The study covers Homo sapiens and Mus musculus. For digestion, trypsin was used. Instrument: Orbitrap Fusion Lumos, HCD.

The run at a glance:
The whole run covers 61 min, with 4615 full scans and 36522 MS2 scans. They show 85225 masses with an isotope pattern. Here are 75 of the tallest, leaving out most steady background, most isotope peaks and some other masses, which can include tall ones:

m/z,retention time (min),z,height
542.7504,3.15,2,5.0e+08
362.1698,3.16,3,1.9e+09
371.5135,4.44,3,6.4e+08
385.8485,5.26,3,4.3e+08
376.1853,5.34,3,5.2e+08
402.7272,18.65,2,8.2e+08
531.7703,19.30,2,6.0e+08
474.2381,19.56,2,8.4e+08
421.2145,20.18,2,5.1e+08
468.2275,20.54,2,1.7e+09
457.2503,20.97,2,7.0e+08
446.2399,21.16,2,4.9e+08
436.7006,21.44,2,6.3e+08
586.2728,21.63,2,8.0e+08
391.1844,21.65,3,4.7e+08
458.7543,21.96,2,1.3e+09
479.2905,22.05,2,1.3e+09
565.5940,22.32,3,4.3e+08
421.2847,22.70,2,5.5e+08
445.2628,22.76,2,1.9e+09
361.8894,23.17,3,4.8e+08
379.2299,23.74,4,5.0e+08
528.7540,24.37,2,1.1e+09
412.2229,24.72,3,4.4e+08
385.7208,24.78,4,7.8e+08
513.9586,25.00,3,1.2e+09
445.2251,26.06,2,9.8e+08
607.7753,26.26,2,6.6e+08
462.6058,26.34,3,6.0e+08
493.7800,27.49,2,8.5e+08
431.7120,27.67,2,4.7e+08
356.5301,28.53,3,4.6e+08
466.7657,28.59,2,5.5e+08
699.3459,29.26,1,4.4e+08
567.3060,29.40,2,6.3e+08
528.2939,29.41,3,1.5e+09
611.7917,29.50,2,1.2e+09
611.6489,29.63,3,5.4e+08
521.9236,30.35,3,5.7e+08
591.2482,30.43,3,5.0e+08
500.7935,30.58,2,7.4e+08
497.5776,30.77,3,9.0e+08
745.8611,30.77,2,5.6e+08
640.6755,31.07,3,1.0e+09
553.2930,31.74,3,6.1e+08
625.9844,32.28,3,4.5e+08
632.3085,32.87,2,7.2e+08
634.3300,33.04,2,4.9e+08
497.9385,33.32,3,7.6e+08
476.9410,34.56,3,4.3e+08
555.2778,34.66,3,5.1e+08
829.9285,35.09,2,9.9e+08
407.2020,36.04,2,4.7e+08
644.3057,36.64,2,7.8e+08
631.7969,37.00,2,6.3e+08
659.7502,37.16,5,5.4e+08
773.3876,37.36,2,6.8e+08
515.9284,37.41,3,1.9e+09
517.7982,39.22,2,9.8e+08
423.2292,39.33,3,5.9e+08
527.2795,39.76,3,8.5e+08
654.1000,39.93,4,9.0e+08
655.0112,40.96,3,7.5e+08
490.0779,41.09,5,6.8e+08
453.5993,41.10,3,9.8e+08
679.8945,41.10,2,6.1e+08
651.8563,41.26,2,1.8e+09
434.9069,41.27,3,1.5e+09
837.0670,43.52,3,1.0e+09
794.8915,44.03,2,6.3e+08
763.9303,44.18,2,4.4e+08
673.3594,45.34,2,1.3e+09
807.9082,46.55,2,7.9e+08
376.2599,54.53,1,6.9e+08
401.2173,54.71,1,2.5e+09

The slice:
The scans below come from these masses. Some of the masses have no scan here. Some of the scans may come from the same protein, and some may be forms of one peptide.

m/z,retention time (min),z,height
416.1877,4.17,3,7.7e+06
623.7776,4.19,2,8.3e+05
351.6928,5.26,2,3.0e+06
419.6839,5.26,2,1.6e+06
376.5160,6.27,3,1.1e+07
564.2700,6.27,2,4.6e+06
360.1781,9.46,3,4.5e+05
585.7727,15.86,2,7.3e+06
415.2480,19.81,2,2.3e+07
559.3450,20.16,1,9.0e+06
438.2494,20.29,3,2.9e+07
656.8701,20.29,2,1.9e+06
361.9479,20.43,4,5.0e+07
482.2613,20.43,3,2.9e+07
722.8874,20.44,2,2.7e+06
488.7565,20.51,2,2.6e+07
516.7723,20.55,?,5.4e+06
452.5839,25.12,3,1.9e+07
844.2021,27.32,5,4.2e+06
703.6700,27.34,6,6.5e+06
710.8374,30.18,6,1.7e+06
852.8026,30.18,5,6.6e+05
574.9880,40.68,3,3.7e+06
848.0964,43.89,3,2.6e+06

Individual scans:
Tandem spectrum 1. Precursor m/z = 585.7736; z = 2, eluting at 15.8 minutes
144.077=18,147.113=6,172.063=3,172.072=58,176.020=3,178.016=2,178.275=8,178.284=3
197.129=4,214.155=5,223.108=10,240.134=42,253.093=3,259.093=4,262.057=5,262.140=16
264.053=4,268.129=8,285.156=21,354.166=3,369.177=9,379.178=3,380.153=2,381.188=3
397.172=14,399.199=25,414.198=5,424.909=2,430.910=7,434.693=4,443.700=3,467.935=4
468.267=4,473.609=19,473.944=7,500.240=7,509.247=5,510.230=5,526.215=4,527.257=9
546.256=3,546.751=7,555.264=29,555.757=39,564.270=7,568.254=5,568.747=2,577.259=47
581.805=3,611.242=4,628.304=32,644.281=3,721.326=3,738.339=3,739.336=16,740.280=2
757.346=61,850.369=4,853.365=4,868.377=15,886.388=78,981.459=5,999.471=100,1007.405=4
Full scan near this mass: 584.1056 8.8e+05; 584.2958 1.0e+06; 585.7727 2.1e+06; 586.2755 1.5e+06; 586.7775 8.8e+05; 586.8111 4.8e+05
Best match: (+43.01)-QLEETQHDK
Certainty: likely, 80%
Other candidates: other - unlikely, 20%
Source protein: Liprin-alpha-1 (PPFIA1, Q13136), if the peptide is right
Annotation: 144.077 -> a1; 147.113 -> y1; 172.072 -> b1; 253.093 -> internal HD; 259.093 -> internal EE; 262.140 -> y2; 268.129 -> b2-NH3; 285.156 -> b2; 379.178 -> y6^2; 381.188 -> y3-H2O; 397.172 -> b3-NH3; 399.199 -> y3; 414.198 -> b3; 434.693 -> y7-H2O^2; 443.700 -> y7^2; 500.240 -> y8^2; 509.247 -> y4-H2O; 510.230 -> y4-NH3; 526.215 -> b4-NH3; 527.257 -> y4; 577.259 -> prec-NH3^2; 628.304 -> y5; 739.336 -> y6-H2O; 757.346 -> y6; 868.377 -> y7-H2O; 886.388 -> y7; 981.459 -> y8-H2O; 999.471 -> y8; 1007.405 -> b8-NH3

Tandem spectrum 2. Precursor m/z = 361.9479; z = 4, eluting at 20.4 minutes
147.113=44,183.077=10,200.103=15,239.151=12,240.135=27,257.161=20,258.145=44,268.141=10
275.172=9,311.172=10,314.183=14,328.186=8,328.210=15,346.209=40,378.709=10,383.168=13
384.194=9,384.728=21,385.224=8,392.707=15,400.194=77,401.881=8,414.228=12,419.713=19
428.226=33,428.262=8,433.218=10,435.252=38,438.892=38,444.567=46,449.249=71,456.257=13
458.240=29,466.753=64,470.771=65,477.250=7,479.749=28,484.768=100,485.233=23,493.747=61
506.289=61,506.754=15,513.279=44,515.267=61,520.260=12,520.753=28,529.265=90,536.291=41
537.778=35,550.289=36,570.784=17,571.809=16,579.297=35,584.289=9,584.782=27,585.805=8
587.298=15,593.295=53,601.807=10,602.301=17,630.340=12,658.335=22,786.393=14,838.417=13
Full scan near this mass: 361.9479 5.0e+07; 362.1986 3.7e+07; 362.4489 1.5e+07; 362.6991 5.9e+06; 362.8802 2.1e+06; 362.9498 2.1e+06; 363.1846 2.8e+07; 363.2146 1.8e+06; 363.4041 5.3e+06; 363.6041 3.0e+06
Best match: LQRDVREAMAQK
Certainty: confident, 99%
Source protein: Liprin-alpha-1 (PPFIA1, Q13136)
Annotation: 147.113 -> y1; 257.161 -> y2-H2O; 258.145 -> y2-NH3; 275.172 -> y2; 346.209 -> y3; 384.728 -> b6^2; 400.194 -> internal QRD; 401.881 -> y10^3; 444.567 -> y11^3; 449.249 -> b7^2; 456.257 -> internal VREA; 458.240 -> y8-NH3^2; 466.753 -> y8^2; 477.250 -> y4; 484.768 -> b8^2; 513.279 -> b4; 515.267 -> y9-H2O^2; 550.289 -> b9^2; 585.805 -> b10^2

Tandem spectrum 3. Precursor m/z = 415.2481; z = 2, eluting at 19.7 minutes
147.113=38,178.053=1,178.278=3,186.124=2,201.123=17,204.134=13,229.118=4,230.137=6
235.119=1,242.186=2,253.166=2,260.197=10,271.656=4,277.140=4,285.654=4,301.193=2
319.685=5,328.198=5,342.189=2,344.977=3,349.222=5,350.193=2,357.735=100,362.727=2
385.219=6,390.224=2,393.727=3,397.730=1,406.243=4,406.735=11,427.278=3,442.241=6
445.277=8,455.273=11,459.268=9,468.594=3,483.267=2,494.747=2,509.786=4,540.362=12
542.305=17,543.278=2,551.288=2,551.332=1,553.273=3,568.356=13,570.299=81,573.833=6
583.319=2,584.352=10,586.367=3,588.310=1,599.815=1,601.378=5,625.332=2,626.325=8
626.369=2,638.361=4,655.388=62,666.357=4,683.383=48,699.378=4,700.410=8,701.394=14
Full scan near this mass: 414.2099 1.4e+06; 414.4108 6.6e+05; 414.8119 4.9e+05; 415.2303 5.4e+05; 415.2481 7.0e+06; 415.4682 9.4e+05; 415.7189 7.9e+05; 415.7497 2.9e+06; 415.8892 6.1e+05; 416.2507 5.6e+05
Best match: DLRGQLK
Certainty: confident, 98%
Source protein: Liprin-alpha-1 (PPFIA1, Q13136)
Annotation: 147.113 -> y1; 201.123 -> a2; 229.118 -> b2; 242.186 -> y2-H2O; 260.197 -> y2; 277.140 -> b5-NH3^2; 285.654 -> b5^2; 301.193 -> y5^2; 342.189 -> internal RGQ; 349.222 -> y6-NH3^2; 357.735 -> y6^2; 385.219 -> b3; 406.243 -> prec-H2O^2; 406.735 -> prec-NH3^2; 442.241 -> b4; 445.277 -> y4; 455.273 -> internal LRGQ; 542.305 -> a5; 553.273 -> b5-NH3; 570.299 -> b5; 584.352 -> y5-NH3; 601.378 -> y5; 655.388 -> a6; 666.357 -> b6-NH3; 683.383 -> b6

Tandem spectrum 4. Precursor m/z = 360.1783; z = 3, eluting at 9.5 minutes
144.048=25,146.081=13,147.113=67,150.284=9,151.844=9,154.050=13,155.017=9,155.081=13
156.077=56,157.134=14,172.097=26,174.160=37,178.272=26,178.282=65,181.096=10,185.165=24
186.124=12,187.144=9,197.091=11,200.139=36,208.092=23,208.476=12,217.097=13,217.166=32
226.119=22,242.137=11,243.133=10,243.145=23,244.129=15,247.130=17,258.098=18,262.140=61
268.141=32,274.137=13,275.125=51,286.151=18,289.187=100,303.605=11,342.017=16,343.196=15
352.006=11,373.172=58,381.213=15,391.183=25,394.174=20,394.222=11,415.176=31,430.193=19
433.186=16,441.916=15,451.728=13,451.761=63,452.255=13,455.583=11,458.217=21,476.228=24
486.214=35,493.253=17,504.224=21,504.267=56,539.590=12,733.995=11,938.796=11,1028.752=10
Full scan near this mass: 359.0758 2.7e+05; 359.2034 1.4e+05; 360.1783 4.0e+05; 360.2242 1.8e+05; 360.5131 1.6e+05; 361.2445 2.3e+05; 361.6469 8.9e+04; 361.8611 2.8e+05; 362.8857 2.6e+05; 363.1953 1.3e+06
Best match: ERM(+15.99)AALEDK
Certainty: confident, 99%
Source protein: Liprin-alpha-1 (PPFIA1, Q13136)
Annotation: 147.113 -> y1; 208.092 -> b3-H2O^2; 217.097 -> b3^2; 244.129 -> y2-H2O; 262.140 -> y2; 268.141 -> b2-H2O; 286.151 -> b2; 373.172 -> y3-H2O; 391.183 -> y3; 415.176 -> b3-H2O; 433.186 -> b3; 476.228 -> a4; 486.214 -> b4-H2O; 504.224 -> b4; 504.267 -> y4

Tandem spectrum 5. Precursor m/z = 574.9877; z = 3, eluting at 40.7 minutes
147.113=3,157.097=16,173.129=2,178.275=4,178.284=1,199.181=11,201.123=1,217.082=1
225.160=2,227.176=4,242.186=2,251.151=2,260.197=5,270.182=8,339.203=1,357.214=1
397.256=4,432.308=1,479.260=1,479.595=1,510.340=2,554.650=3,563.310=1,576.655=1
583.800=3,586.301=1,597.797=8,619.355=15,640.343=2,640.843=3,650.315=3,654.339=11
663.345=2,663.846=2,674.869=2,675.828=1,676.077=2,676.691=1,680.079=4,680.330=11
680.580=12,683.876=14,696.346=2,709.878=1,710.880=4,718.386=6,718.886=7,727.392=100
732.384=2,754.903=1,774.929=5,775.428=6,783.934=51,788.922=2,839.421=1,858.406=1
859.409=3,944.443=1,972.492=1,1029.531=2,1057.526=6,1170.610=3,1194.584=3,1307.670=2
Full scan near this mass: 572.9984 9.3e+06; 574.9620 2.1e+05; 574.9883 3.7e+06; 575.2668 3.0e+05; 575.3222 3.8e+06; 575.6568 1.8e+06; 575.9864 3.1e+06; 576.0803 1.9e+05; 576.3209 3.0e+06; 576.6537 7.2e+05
Best match: (+43.01)-LLSESNERLQLHLK
Certainty: probable, 85%
Other candidates: other - unlikely, 15%
Source protein: Liprin-alpha-1 (PPFIA1, Q13136) (or a close relative)
Annotation: 147.113 -> y1; 157.097 -> b1; 173.129 -> internal LS-CO; 201.123 -> internal LS; 217.082 -> internal SE; 242.186 -> a2; 251.151 -> internal LH; 260.197 -> y2; 270.182 -> b2; 339.203 -> b3-H2O; 357.214 -> b3; 397.256 -> y3; 510.340 -> y4; 619.355 -> y10^2; 674.869 -> y11-H2O^2; 683.876 -> y11^2; 718.386 -> y12-H2O^2; 718.886 -> y12-NH3^2; 727.392 -> y12^2; 732.384 -> b12^2; 774.929 -> y13-H2O^2; 775.428 -> y13-NH3^2; 783.934 -> y13^2; 788.922 -> b13^2

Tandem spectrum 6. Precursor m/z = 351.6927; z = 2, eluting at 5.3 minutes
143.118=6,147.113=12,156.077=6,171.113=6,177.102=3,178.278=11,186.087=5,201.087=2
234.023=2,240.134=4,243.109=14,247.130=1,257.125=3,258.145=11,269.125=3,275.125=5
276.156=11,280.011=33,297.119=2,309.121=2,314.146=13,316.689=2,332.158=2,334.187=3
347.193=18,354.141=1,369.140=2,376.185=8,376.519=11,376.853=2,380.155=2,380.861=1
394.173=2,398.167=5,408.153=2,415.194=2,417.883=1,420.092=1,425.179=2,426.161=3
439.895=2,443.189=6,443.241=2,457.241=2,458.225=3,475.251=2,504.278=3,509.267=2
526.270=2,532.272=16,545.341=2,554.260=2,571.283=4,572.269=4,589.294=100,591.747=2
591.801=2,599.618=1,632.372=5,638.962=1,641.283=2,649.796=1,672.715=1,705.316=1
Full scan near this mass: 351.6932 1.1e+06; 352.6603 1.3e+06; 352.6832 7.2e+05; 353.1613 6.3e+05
Best match: LGGQAEK
Certainty: confident, 99%
Source protein: Liprin-alpha-1 (PPFIA1, Q13136)
Annotation: 143.118 -> a2; 147.113 -> y1; 171.113 -> b2; 186.087 -> internal GQ; 201.087 -> internal AE; 243.109 -> internal GGQ; 257.125 -> internal GQA; 258.145 -> y2-H2O; 276.156 -> y2; 314.146 -> internal GGQA; 347.193 -> y3; 457.241 -> y4-H2O; 458.225 -> y4-NH3; 475.251 -> y4; 532.272 -> y5; 571.283 -> y6-H2O; 572.269 -> y6-NH3; 589.294 -> y6

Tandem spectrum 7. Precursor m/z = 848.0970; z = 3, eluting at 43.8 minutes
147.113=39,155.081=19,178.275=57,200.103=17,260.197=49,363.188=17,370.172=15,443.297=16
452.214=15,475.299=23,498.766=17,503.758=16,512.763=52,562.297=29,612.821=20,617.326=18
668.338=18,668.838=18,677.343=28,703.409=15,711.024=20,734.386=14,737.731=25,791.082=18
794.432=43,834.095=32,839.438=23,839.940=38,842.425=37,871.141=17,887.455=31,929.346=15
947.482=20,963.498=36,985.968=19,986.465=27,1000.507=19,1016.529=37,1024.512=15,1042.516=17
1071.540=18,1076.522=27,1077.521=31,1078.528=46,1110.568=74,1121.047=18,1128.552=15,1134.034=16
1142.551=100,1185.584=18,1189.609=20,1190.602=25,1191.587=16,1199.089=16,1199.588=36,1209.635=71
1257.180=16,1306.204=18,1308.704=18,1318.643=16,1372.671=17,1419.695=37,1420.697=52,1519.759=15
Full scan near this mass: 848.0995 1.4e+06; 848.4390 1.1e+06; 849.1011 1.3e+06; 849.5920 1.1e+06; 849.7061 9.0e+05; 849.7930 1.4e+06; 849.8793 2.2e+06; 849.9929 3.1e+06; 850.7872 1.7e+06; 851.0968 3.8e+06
Best match: no confident match

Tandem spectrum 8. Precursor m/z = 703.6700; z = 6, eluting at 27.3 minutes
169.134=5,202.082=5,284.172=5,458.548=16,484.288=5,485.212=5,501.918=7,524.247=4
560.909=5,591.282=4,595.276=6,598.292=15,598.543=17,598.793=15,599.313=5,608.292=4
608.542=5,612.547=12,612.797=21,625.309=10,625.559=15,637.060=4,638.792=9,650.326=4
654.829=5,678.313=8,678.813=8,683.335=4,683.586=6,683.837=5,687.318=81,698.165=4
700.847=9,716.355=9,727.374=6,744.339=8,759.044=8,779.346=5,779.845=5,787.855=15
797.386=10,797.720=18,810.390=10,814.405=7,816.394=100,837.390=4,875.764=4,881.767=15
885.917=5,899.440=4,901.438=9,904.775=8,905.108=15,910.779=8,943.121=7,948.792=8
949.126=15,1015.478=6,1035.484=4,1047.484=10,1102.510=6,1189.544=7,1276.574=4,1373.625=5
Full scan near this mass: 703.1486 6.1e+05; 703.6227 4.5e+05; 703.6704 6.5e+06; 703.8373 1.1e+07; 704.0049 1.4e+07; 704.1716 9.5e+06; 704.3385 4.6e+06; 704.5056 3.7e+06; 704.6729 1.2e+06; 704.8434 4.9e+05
Best match: GALHTVSHEDIRDIRNSTGSQDGPVSNPSSSNSSQDSLHK
Certainty: probable, 90%
Source protein: Liprin-alpha-1 (PPFIA1, Q13136)
Annotation: 202.082 -> internal NS; 284.172 -> y2; 458.548 -> y13^3; 484.288 -> y4; 524.247 -> b10^2; 595.276 -> y11^2; 599.313 -> y5; 638.792 -> y12^2; 650.326 -> b12-NH3^2; 678.313 -> y13-H2O^2; 678.813 -> y13-H2O^2 isotope; 687.318 -> y13^2; 716.355 -> b13^2; 727.374 -> y6; 744.339 -> y14^2; 759.044 -> b21^3; 779.346 -> y15-NH3^2; 779.845 -> y15-NH3^2 isotope; 787.855 -> y15^2; 797.386 -> b22^3; 797.720 -> b22^3 isotope; 814.405 -> y7; 816.394 -> b23^3; 837.390 -> y16^2; 881.767 -> b25^3; 885.917 -> y17^2; 901.438 -> y8; 910.779 -> b26^3; 948.792 -> b27^3; 949.126 -> b27^3 isotope; 1015.478 -> y9; 1047.484 -> b10; 1102.510 -> y10; 1189.544 -> y11; 1276.574 -> y12; 1373.625 -> y13

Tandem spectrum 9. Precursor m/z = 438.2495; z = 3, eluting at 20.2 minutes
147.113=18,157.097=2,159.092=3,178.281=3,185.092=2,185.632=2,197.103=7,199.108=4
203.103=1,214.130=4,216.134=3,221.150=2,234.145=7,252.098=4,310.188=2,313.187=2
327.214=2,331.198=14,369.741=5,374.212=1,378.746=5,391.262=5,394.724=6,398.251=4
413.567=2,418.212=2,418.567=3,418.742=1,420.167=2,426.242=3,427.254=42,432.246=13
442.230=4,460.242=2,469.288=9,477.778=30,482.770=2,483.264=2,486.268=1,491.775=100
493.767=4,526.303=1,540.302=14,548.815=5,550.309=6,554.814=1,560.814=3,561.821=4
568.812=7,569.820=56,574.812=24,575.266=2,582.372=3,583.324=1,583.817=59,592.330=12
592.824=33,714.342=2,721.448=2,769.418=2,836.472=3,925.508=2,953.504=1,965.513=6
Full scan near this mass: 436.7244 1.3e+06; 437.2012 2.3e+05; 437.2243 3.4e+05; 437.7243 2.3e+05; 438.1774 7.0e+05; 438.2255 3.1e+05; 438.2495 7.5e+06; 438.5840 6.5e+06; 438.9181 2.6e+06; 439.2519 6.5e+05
Best match: GRLAALRDEPSK
Certainty: confident, 99%
Source protein: Liprin-alpha-1 (PPFIA1, Q13136)
Annotation: 147.113 -> y1; 157.097 -> y3-H2O^2; 185.092 -> internal PS; 197.103 -> b2-NH3; 214.130 -> b2; 216.134 -> y2-H2O; 234.145 -> y2; 310.188 -> b3-NH3; 313.187 -> y3-H2O; 327.214 -> b3; 331.198 -> y3; 369.741 -> b7^2; 398.251 -> b4; 418.742 -> b8-NH3^2; 427.254 -> b8^2; 432.246 -> prec-H2O^3; 442.230 -> y4-H2O; 460.242 -> y4; 469.288 -> b5; 482.770 -> b9-H2O^2; 483.264 -> b9-NH3^2; 491.775 -> b9^2; 493.767 -> y9^2; 540.302 -> b10^2; 550.309 -> y10^2; 574.812 -> b11-H2O^2; 575.266 -> y5; 582.372 -> b6; 583.817 -> b11^2; 714.342 -> y6-NH3; 721.448 -> b7-NH3; 836.472 -> b8-NH3; 965.513 -> b9-NH3

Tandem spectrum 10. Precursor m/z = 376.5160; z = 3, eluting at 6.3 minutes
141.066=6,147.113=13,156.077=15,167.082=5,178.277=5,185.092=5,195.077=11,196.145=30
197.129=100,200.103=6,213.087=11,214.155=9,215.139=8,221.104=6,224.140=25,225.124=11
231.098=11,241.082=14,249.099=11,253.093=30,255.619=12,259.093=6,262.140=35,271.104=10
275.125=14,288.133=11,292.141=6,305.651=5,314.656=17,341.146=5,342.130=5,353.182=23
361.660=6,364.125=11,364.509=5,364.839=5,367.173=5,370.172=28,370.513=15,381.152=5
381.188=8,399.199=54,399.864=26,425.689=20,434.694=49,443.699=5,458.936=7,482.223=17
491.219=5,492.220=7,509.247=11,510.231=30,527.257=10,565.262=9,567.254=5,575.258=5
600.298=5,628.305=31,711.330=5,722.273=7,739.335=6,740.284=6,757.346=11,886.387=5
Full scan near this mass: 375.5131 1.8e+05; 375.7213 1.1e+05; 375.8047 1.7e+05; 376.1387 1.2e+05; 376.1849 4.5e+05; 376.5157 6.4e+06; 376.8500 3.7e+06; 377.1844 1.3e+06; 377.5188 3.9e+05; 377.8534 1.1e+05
Best match: QLEETQHDK
Certainty: confident, 99%
Source protein: Liprin-alpha-1 (PPFIA1, Q13136)
Annotation: 147.113 -> y1; 200.103 -> y3^2; 213.087 -> internal ET-H2O; 214.155 -> a2; 224.140 -> b2-H2O; 225.124 -> b2-NH3; 231.098 -> internal ET; 241.082 -> internal EE-H2O; 253.093 -> internal HD; 255.619 -> y4-NH3^2; 259.093 -> internal EE; 262.140 -> y2; 305.651 -> y5-H2O^2; 314.656 -> y5^2; 353.182 -> b3-H2O; 367.173 -> internal TQH; 370.172 -> y6-H2O^2; 370.513 -> prec-H2O^3; 381.152 -> internal QHD; 381.188 -> y3-H2O; 399.199 -> y3; 434.694 -> y7-H2O^2; 443.699 -> y7^2; 482.223 -> b4-H2O; 491.219 -> b8^2; 509.247 -> y4-H2O; 510.231 -> y4-NH3; 527.257 -> y4; 628.305 -> y5; 711.330 -> b6-H2O; 739.335 -> y6-H2O; 757.346 -> y6; 886.387 -> y7

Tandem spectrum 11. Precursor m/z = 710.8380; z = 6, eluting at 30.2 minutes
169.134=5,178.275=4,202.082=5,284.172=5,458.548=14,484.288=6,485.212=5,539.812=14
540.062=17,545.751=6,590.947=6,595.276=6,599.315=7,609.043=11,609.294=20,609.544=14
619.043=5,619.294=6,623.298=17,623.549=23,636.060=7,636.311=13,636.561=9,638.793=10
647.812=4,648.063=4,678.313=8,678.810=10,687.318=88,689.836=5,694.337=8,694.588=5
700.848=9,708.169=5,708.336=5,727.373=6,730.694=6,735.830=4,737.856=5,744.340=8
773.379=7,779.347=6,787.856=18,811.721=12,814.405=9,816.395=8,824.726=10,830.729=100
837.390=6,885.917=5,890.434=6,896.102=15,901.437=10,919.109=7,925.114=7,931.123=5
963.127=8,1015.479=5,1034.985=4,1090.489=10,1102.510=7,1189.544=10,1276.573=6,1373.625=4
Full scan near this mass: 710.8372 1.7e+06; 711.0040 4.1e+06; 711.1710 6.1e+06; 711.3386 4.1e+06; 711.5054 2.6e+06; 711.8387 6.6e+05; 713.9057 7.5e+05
Against scan 8, this peptide measures about 43.01 Da heavier. The peaks in common include that scan's y12^2, y13, y13^2, y13^3, y14^2, y15^2, y16^2 and y17^2. Shifted by that mass, divided by the ion's charge: that scan's b10 to 1090.489, b10^2 to 545.751, b13^2 to 737.856, b21^3 to 773.379, b22^3 to 811.721.
Best match: (+43.01)-GALHTVSHEDIRDIRNSTGSQDGPVSNPSSSNSSQDSLHK
Certainty: probable, 85%
Other candidates: other - unlikely, 15%
Source protein: Liprin-alpha-1 (PPFIA1, Q13136)
Annotation: 202.082 -> internal NS; 284.172 -> y2; 458.548 -> y13^3; 484.288 -> y4; 545.751 -> b10^2; 590.947 -> y17^3; 595.276 -> y11^2; 599.315 -> y5; 638.793 -> y12^2; 678.313 -> y13-H2O^2; 678.810 -> y13-NH3^2; 687.318 -> y13^2; 727.373 -> y6; 730.694 -> b20^3; 735.830 -> y14-NH3^2; 737.856 -> b13^2; 744.340 -> y14^2; 773.379 -> b21^3; 779.347 -> y15-NH3^2; 787.856 -> y15^2; 811.721 -> b22^3; 814.405 -> y7; 830.729 -> b23^3; 837.390 -> y16^2; 885.917 -> y17^2; 896.102 -> b25^3; 901.437 -> y8; 925.114 -> b26^3; 963.127 -> b27^3; 1015.479 -> y9; 1090.489 -> b10; 1102.510 -> y10; 1189.544 -> y11; 1276.573 -> y12; 1373.625 -> y13

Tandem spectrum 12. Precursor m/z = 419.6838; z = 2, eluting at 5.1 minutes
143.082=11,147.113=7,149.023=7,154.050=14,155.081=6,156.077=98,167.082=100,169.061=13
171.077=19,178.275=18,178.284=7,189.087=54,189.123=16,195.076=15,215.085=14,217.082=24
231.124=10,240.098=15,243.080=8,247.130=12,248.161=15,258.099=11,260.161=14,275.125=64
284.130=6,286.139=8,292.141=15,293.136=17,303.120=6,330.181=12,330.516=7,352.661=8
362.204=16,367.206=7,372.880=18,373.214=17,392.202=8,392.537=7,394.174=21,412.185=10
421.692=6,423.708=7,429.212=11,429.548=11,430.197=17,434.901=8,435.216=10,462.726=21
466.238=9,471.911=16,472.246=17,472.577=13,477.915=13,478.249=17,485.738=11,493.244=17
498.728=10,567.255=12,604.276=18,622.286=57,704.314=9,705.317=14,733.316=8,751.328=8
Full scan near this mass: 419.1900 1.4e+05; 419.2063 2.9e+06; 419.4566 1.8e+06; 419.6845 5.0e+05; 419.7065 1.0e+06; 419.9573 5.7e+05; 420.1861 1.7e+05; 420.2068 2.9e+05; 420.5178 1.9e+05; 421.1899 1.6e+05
Best match: SEEMNTK
Certainty: confident, 99%
Source protein: Liprin-alpha-1 (PPFIA1, Q13136)
Annotation: 147.113 -> y1; 189.087 -> a2; 217.082 -> b2; 248.161 -> y2; 362.204 -> y3; 493.244 -> y4; 604.276 -> y5-H2O; 622.286 -> y5; 733.316 -> y6-H2O; 751.328 -> y6

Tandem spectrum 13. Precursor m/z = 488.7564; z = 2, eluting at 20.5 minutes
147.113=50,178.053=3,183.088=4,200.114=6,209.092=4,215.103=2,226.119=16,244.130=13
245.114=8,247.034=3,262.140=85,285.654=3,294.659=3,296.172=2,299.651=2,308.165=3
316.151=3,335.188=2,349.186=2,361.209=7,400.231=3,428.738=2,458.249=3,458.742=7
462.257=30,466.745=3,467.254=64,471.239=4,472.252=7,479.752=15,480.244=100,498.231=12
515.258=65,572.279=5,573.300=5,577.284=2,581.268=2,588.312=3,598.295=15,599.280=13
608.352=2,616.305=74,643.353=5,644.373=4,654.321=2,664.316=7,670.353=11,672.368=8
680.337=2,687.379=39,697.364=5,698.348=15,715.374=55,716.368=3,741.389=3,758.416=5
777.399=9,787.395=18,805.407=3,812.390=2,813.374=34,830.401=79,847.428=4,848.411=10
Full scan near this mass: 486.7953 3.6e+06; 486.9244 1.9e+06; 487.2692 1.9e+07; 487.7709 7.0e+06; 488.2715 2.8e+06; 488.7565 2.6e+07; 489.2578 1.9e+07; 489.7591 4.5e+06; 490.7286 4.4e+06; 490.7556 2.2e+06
Best match: (+43.01)-RLSDTVDK
Certainty: probable, 90%
Source protein: Liprin-alpha-1 (PPFIA1, Q13136)
Annotation: 147.113 -> y1; 200.114 -> b1; 215.103 -> internal VD; 244.130 -> y2-H2O; 245.114 -> y2-NH3; 262.140 -> y2; 296.172 -> b2-NH3; 299.651 -> b5-H2O^2; 316.151 -> internal LSD; 349.186 -> b6-H2O^2; 361.209 -> y3; 400.231 -> b3; 462.257 -> y4; 479.752 -> prec-H2O^2; 480.244 -> prec-NH3^2; 498.231 -> b4-NH3; 515.258 -> b4; 577.284 -> y5; 588.312 -> a5; 598.295 -> b5-H2O; 599.280 -> b5-NH3; 616.305 -> b5; 664.316 -> y6; 687.379 -> a6; 697.364 -> b6-H2O; 698.348 -> b6-NH3; 715.374 -> b6; 777.399 -> y7; 812.390 -> b7-H2O; 813.374 -> b7-NH3; 830.401 -> b7

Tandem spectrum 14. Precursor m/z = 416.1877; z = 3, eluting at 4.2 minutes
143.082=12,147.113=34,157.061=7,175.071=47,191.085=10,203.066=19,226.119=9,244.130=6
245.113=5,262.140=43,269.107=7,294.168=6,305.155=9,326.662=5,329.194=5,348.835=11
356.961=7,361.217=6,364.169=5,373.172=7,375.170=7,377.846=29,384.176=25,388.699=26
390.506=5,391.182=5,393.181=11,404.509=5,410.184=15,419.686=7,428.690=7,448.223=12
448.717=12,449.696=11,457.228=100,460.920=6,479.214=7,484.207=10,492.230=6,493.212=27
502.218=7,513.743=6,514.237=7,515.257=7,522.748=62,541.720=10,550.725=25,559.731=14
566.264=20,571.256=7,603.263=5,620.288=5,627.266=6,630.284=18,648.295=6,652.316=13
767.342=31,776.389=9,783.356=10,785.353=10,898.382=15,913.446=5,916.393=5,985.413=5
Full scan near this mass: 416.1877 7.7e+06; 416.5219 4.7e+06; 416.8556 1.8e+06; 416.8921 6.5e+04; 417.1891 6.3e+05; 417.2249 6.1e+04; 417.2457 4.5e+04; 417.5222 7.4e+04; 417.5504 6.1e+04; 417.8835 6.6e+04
Best match: DSMHRQTEDK
Certainty: confident, 99%
Source protein: Liprin-alpha-1 (PPFIA1, Q13136)
Annotation: 147.113 -> y1; 175.071 -> a2; 203.066 -> b2; 244.130 -> y2-H2O; 245.113 -> y2-NH3; 262.140 -> y2; 269.107 -> internal MH; 294.168 -> internal HR; 305.155 -> y7^3; 348.835 -> y8^3; 373.172 -> y3-H2O; 377.846 -> y9^3; 388.699 -> y6^2; 391.182 -> y3; 410.184 -> prec-H2O^3; 419.686 -> b7-H2O^2; 428.690 -> b7^2; 448.223 -> y7-H2O^2; 448.717 -> y7-NH3^2; 457.228 -> y7^2; 484.207 -> b8-H2O^2; 492.230 -> y4; 493.212 -> b8^2; 513.743 -> y8-H2O^2; 514.237 -> y8-NH3^2; 515.257 -> internal RQTE; 522.748 -> y8^2; 541.720 -> b9-H2O^2; 550.725 -> b9^2; 566.264 -> y9^2; 603.263 -> y5-NH3; 620.288 -> y5; 627.266 -> b5; 776.389 -> y6; 913.446 -> y7; 985.413 -> b8

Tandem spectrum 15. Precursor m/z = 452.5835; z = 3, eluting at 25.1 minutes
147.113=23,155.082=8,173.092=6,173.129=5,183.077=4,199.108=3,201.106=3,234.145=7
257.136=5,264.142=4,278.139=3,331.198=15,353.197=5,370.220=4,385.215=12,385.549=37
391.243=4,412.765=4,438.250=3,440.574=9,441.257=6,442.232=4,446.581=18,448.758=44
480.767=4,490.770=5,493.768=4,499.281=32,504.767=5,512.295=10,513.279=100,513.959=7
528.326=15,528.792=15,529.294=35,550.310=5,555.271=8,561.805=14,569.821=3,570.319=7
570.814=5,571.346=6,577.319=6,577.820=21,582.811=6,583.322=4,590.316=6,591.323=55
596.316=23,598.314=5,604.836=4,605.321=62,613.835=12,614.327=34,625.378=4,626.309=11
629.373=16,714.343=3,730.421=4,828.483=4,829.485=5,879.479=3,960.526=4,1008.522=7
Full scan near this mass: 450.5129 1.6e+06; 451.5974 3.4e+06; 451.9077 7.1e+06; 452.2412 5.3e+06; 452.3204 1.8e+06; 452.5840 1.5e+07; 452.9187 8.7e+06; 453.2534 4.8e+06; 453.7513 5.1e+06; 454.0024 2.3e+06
Best match: (+43.01)-GRLAALRDEPSK
Certainty: possible, 45%
Other candidates: other - possible, 55%
Source protein: Liprin-alpha-1 (PPFIA1, Q13136), if the peptide is right
Annotation: 147.113 -> y1; 234.145 -> y2; 257.136 -> b2; 331.198 -> y3; 353.197 -> b3-NH3; 370.220 -> b3; 391.243 -> b7^2; 441.257 -> b4; 442.232 -> y4-H2O; 446.581 -> prec-H2O^3; 448.758 -> b8^2; 493.768 -> y9^2; 504.767 -> b9-NH3^2; 512.295 -> b5; 513.279 -> b9^2; 550.310 -> y10^2; 561.805 -> b10^2; 596.316 -> b11-H2O^2; 605.321 -> b11^2; 625.378 -> b6; 714.343 -> y6-NH3; 879.479 -> b8-NH3; 1008.522 -> b9-NH3

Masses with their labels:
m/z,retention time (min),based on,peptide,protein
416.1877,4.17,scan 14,DSMHRQTEDK,PPFIA1
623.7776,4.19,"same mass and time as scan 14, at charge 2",DSMHRQTEDK,PPFIA1
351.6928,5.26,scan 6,LGGQAEK,PPFIA1
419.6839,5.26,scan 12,SEEMNTK,PPFIA1
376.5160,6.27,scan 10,QLEETQHDK,PPFIA1
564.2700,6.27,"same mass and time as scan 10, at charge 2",QLEETQHDK,PPFIA1
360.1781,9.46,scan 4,ERM(+15.99)AALEDK,PPFIA1
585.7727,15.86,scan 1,(+43.01)-QLEETQHDK (uncertain),"PPFIA1, if the peptide is right"
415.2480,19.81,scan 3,DLRGQLK,PPFIA1
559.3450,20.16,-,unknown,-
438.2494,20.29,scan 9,GRLAALRDEPSK,PPFIA1
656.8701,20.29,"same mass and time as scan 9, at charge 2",GRLAALRDEPSK,PPFIA1
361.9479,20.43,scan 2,LQRDVREAMAQK,PPFIA1
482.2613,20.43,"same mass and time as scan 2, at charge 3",LQRDVREAMAQK,PPFIA1
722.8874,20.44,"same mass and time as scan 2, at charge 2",LQRDVREAMAQK,PPFIA1
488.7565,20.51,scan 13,(+43.01)-RLSDTVDK,PPFIA1
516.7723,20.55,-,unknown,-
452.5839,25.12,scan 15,(+43.01)-GRLAALRDEPSK (only a guess),"PPFIA1, if the peptide is right"
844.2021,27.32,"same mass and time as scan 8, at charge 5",GALHTVSHEDIRDIRNSTGSQDGPVSNPSSSNSSQDSLHK,PPFIA1
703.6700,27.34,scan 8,GALHTVSHEDIRDIRNSTGSQDGPVSNPSSSNSSQDSLHK,PPFIA1
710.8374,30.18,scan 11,(+43.01)-GALHTVSHEDIRDIRNSTGSQDGPVSNPSSSNSSQDSLHK,PPFIA1
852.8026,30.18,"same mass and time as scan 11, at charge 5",(+43.01)-GALHTVSHEDIRDIRNSTGSQDGPVSNPSSSNSSQDSLHK,PPFIA1
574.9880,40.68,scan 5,(+43.01)-LLSESNERLQLHLK,PPFIA1 (or a close relative)
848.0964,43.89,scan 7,unknown,-

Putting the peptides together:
- Scans 2, 3, 4, 5, 6, 8, 9, 10, 11, 12, 13 and 14: 11 peptides of Liprin-alpha-1 (PPFIA1, Q13136). These scans cover residues 297-315, 354-363, 446-476, 489-497, 558-569, 757-796, 848-854 and 1001-1007 of its 1202 residues. 1 of the peptides could also come from a close relative. Scans 1 and 15 may belong here too.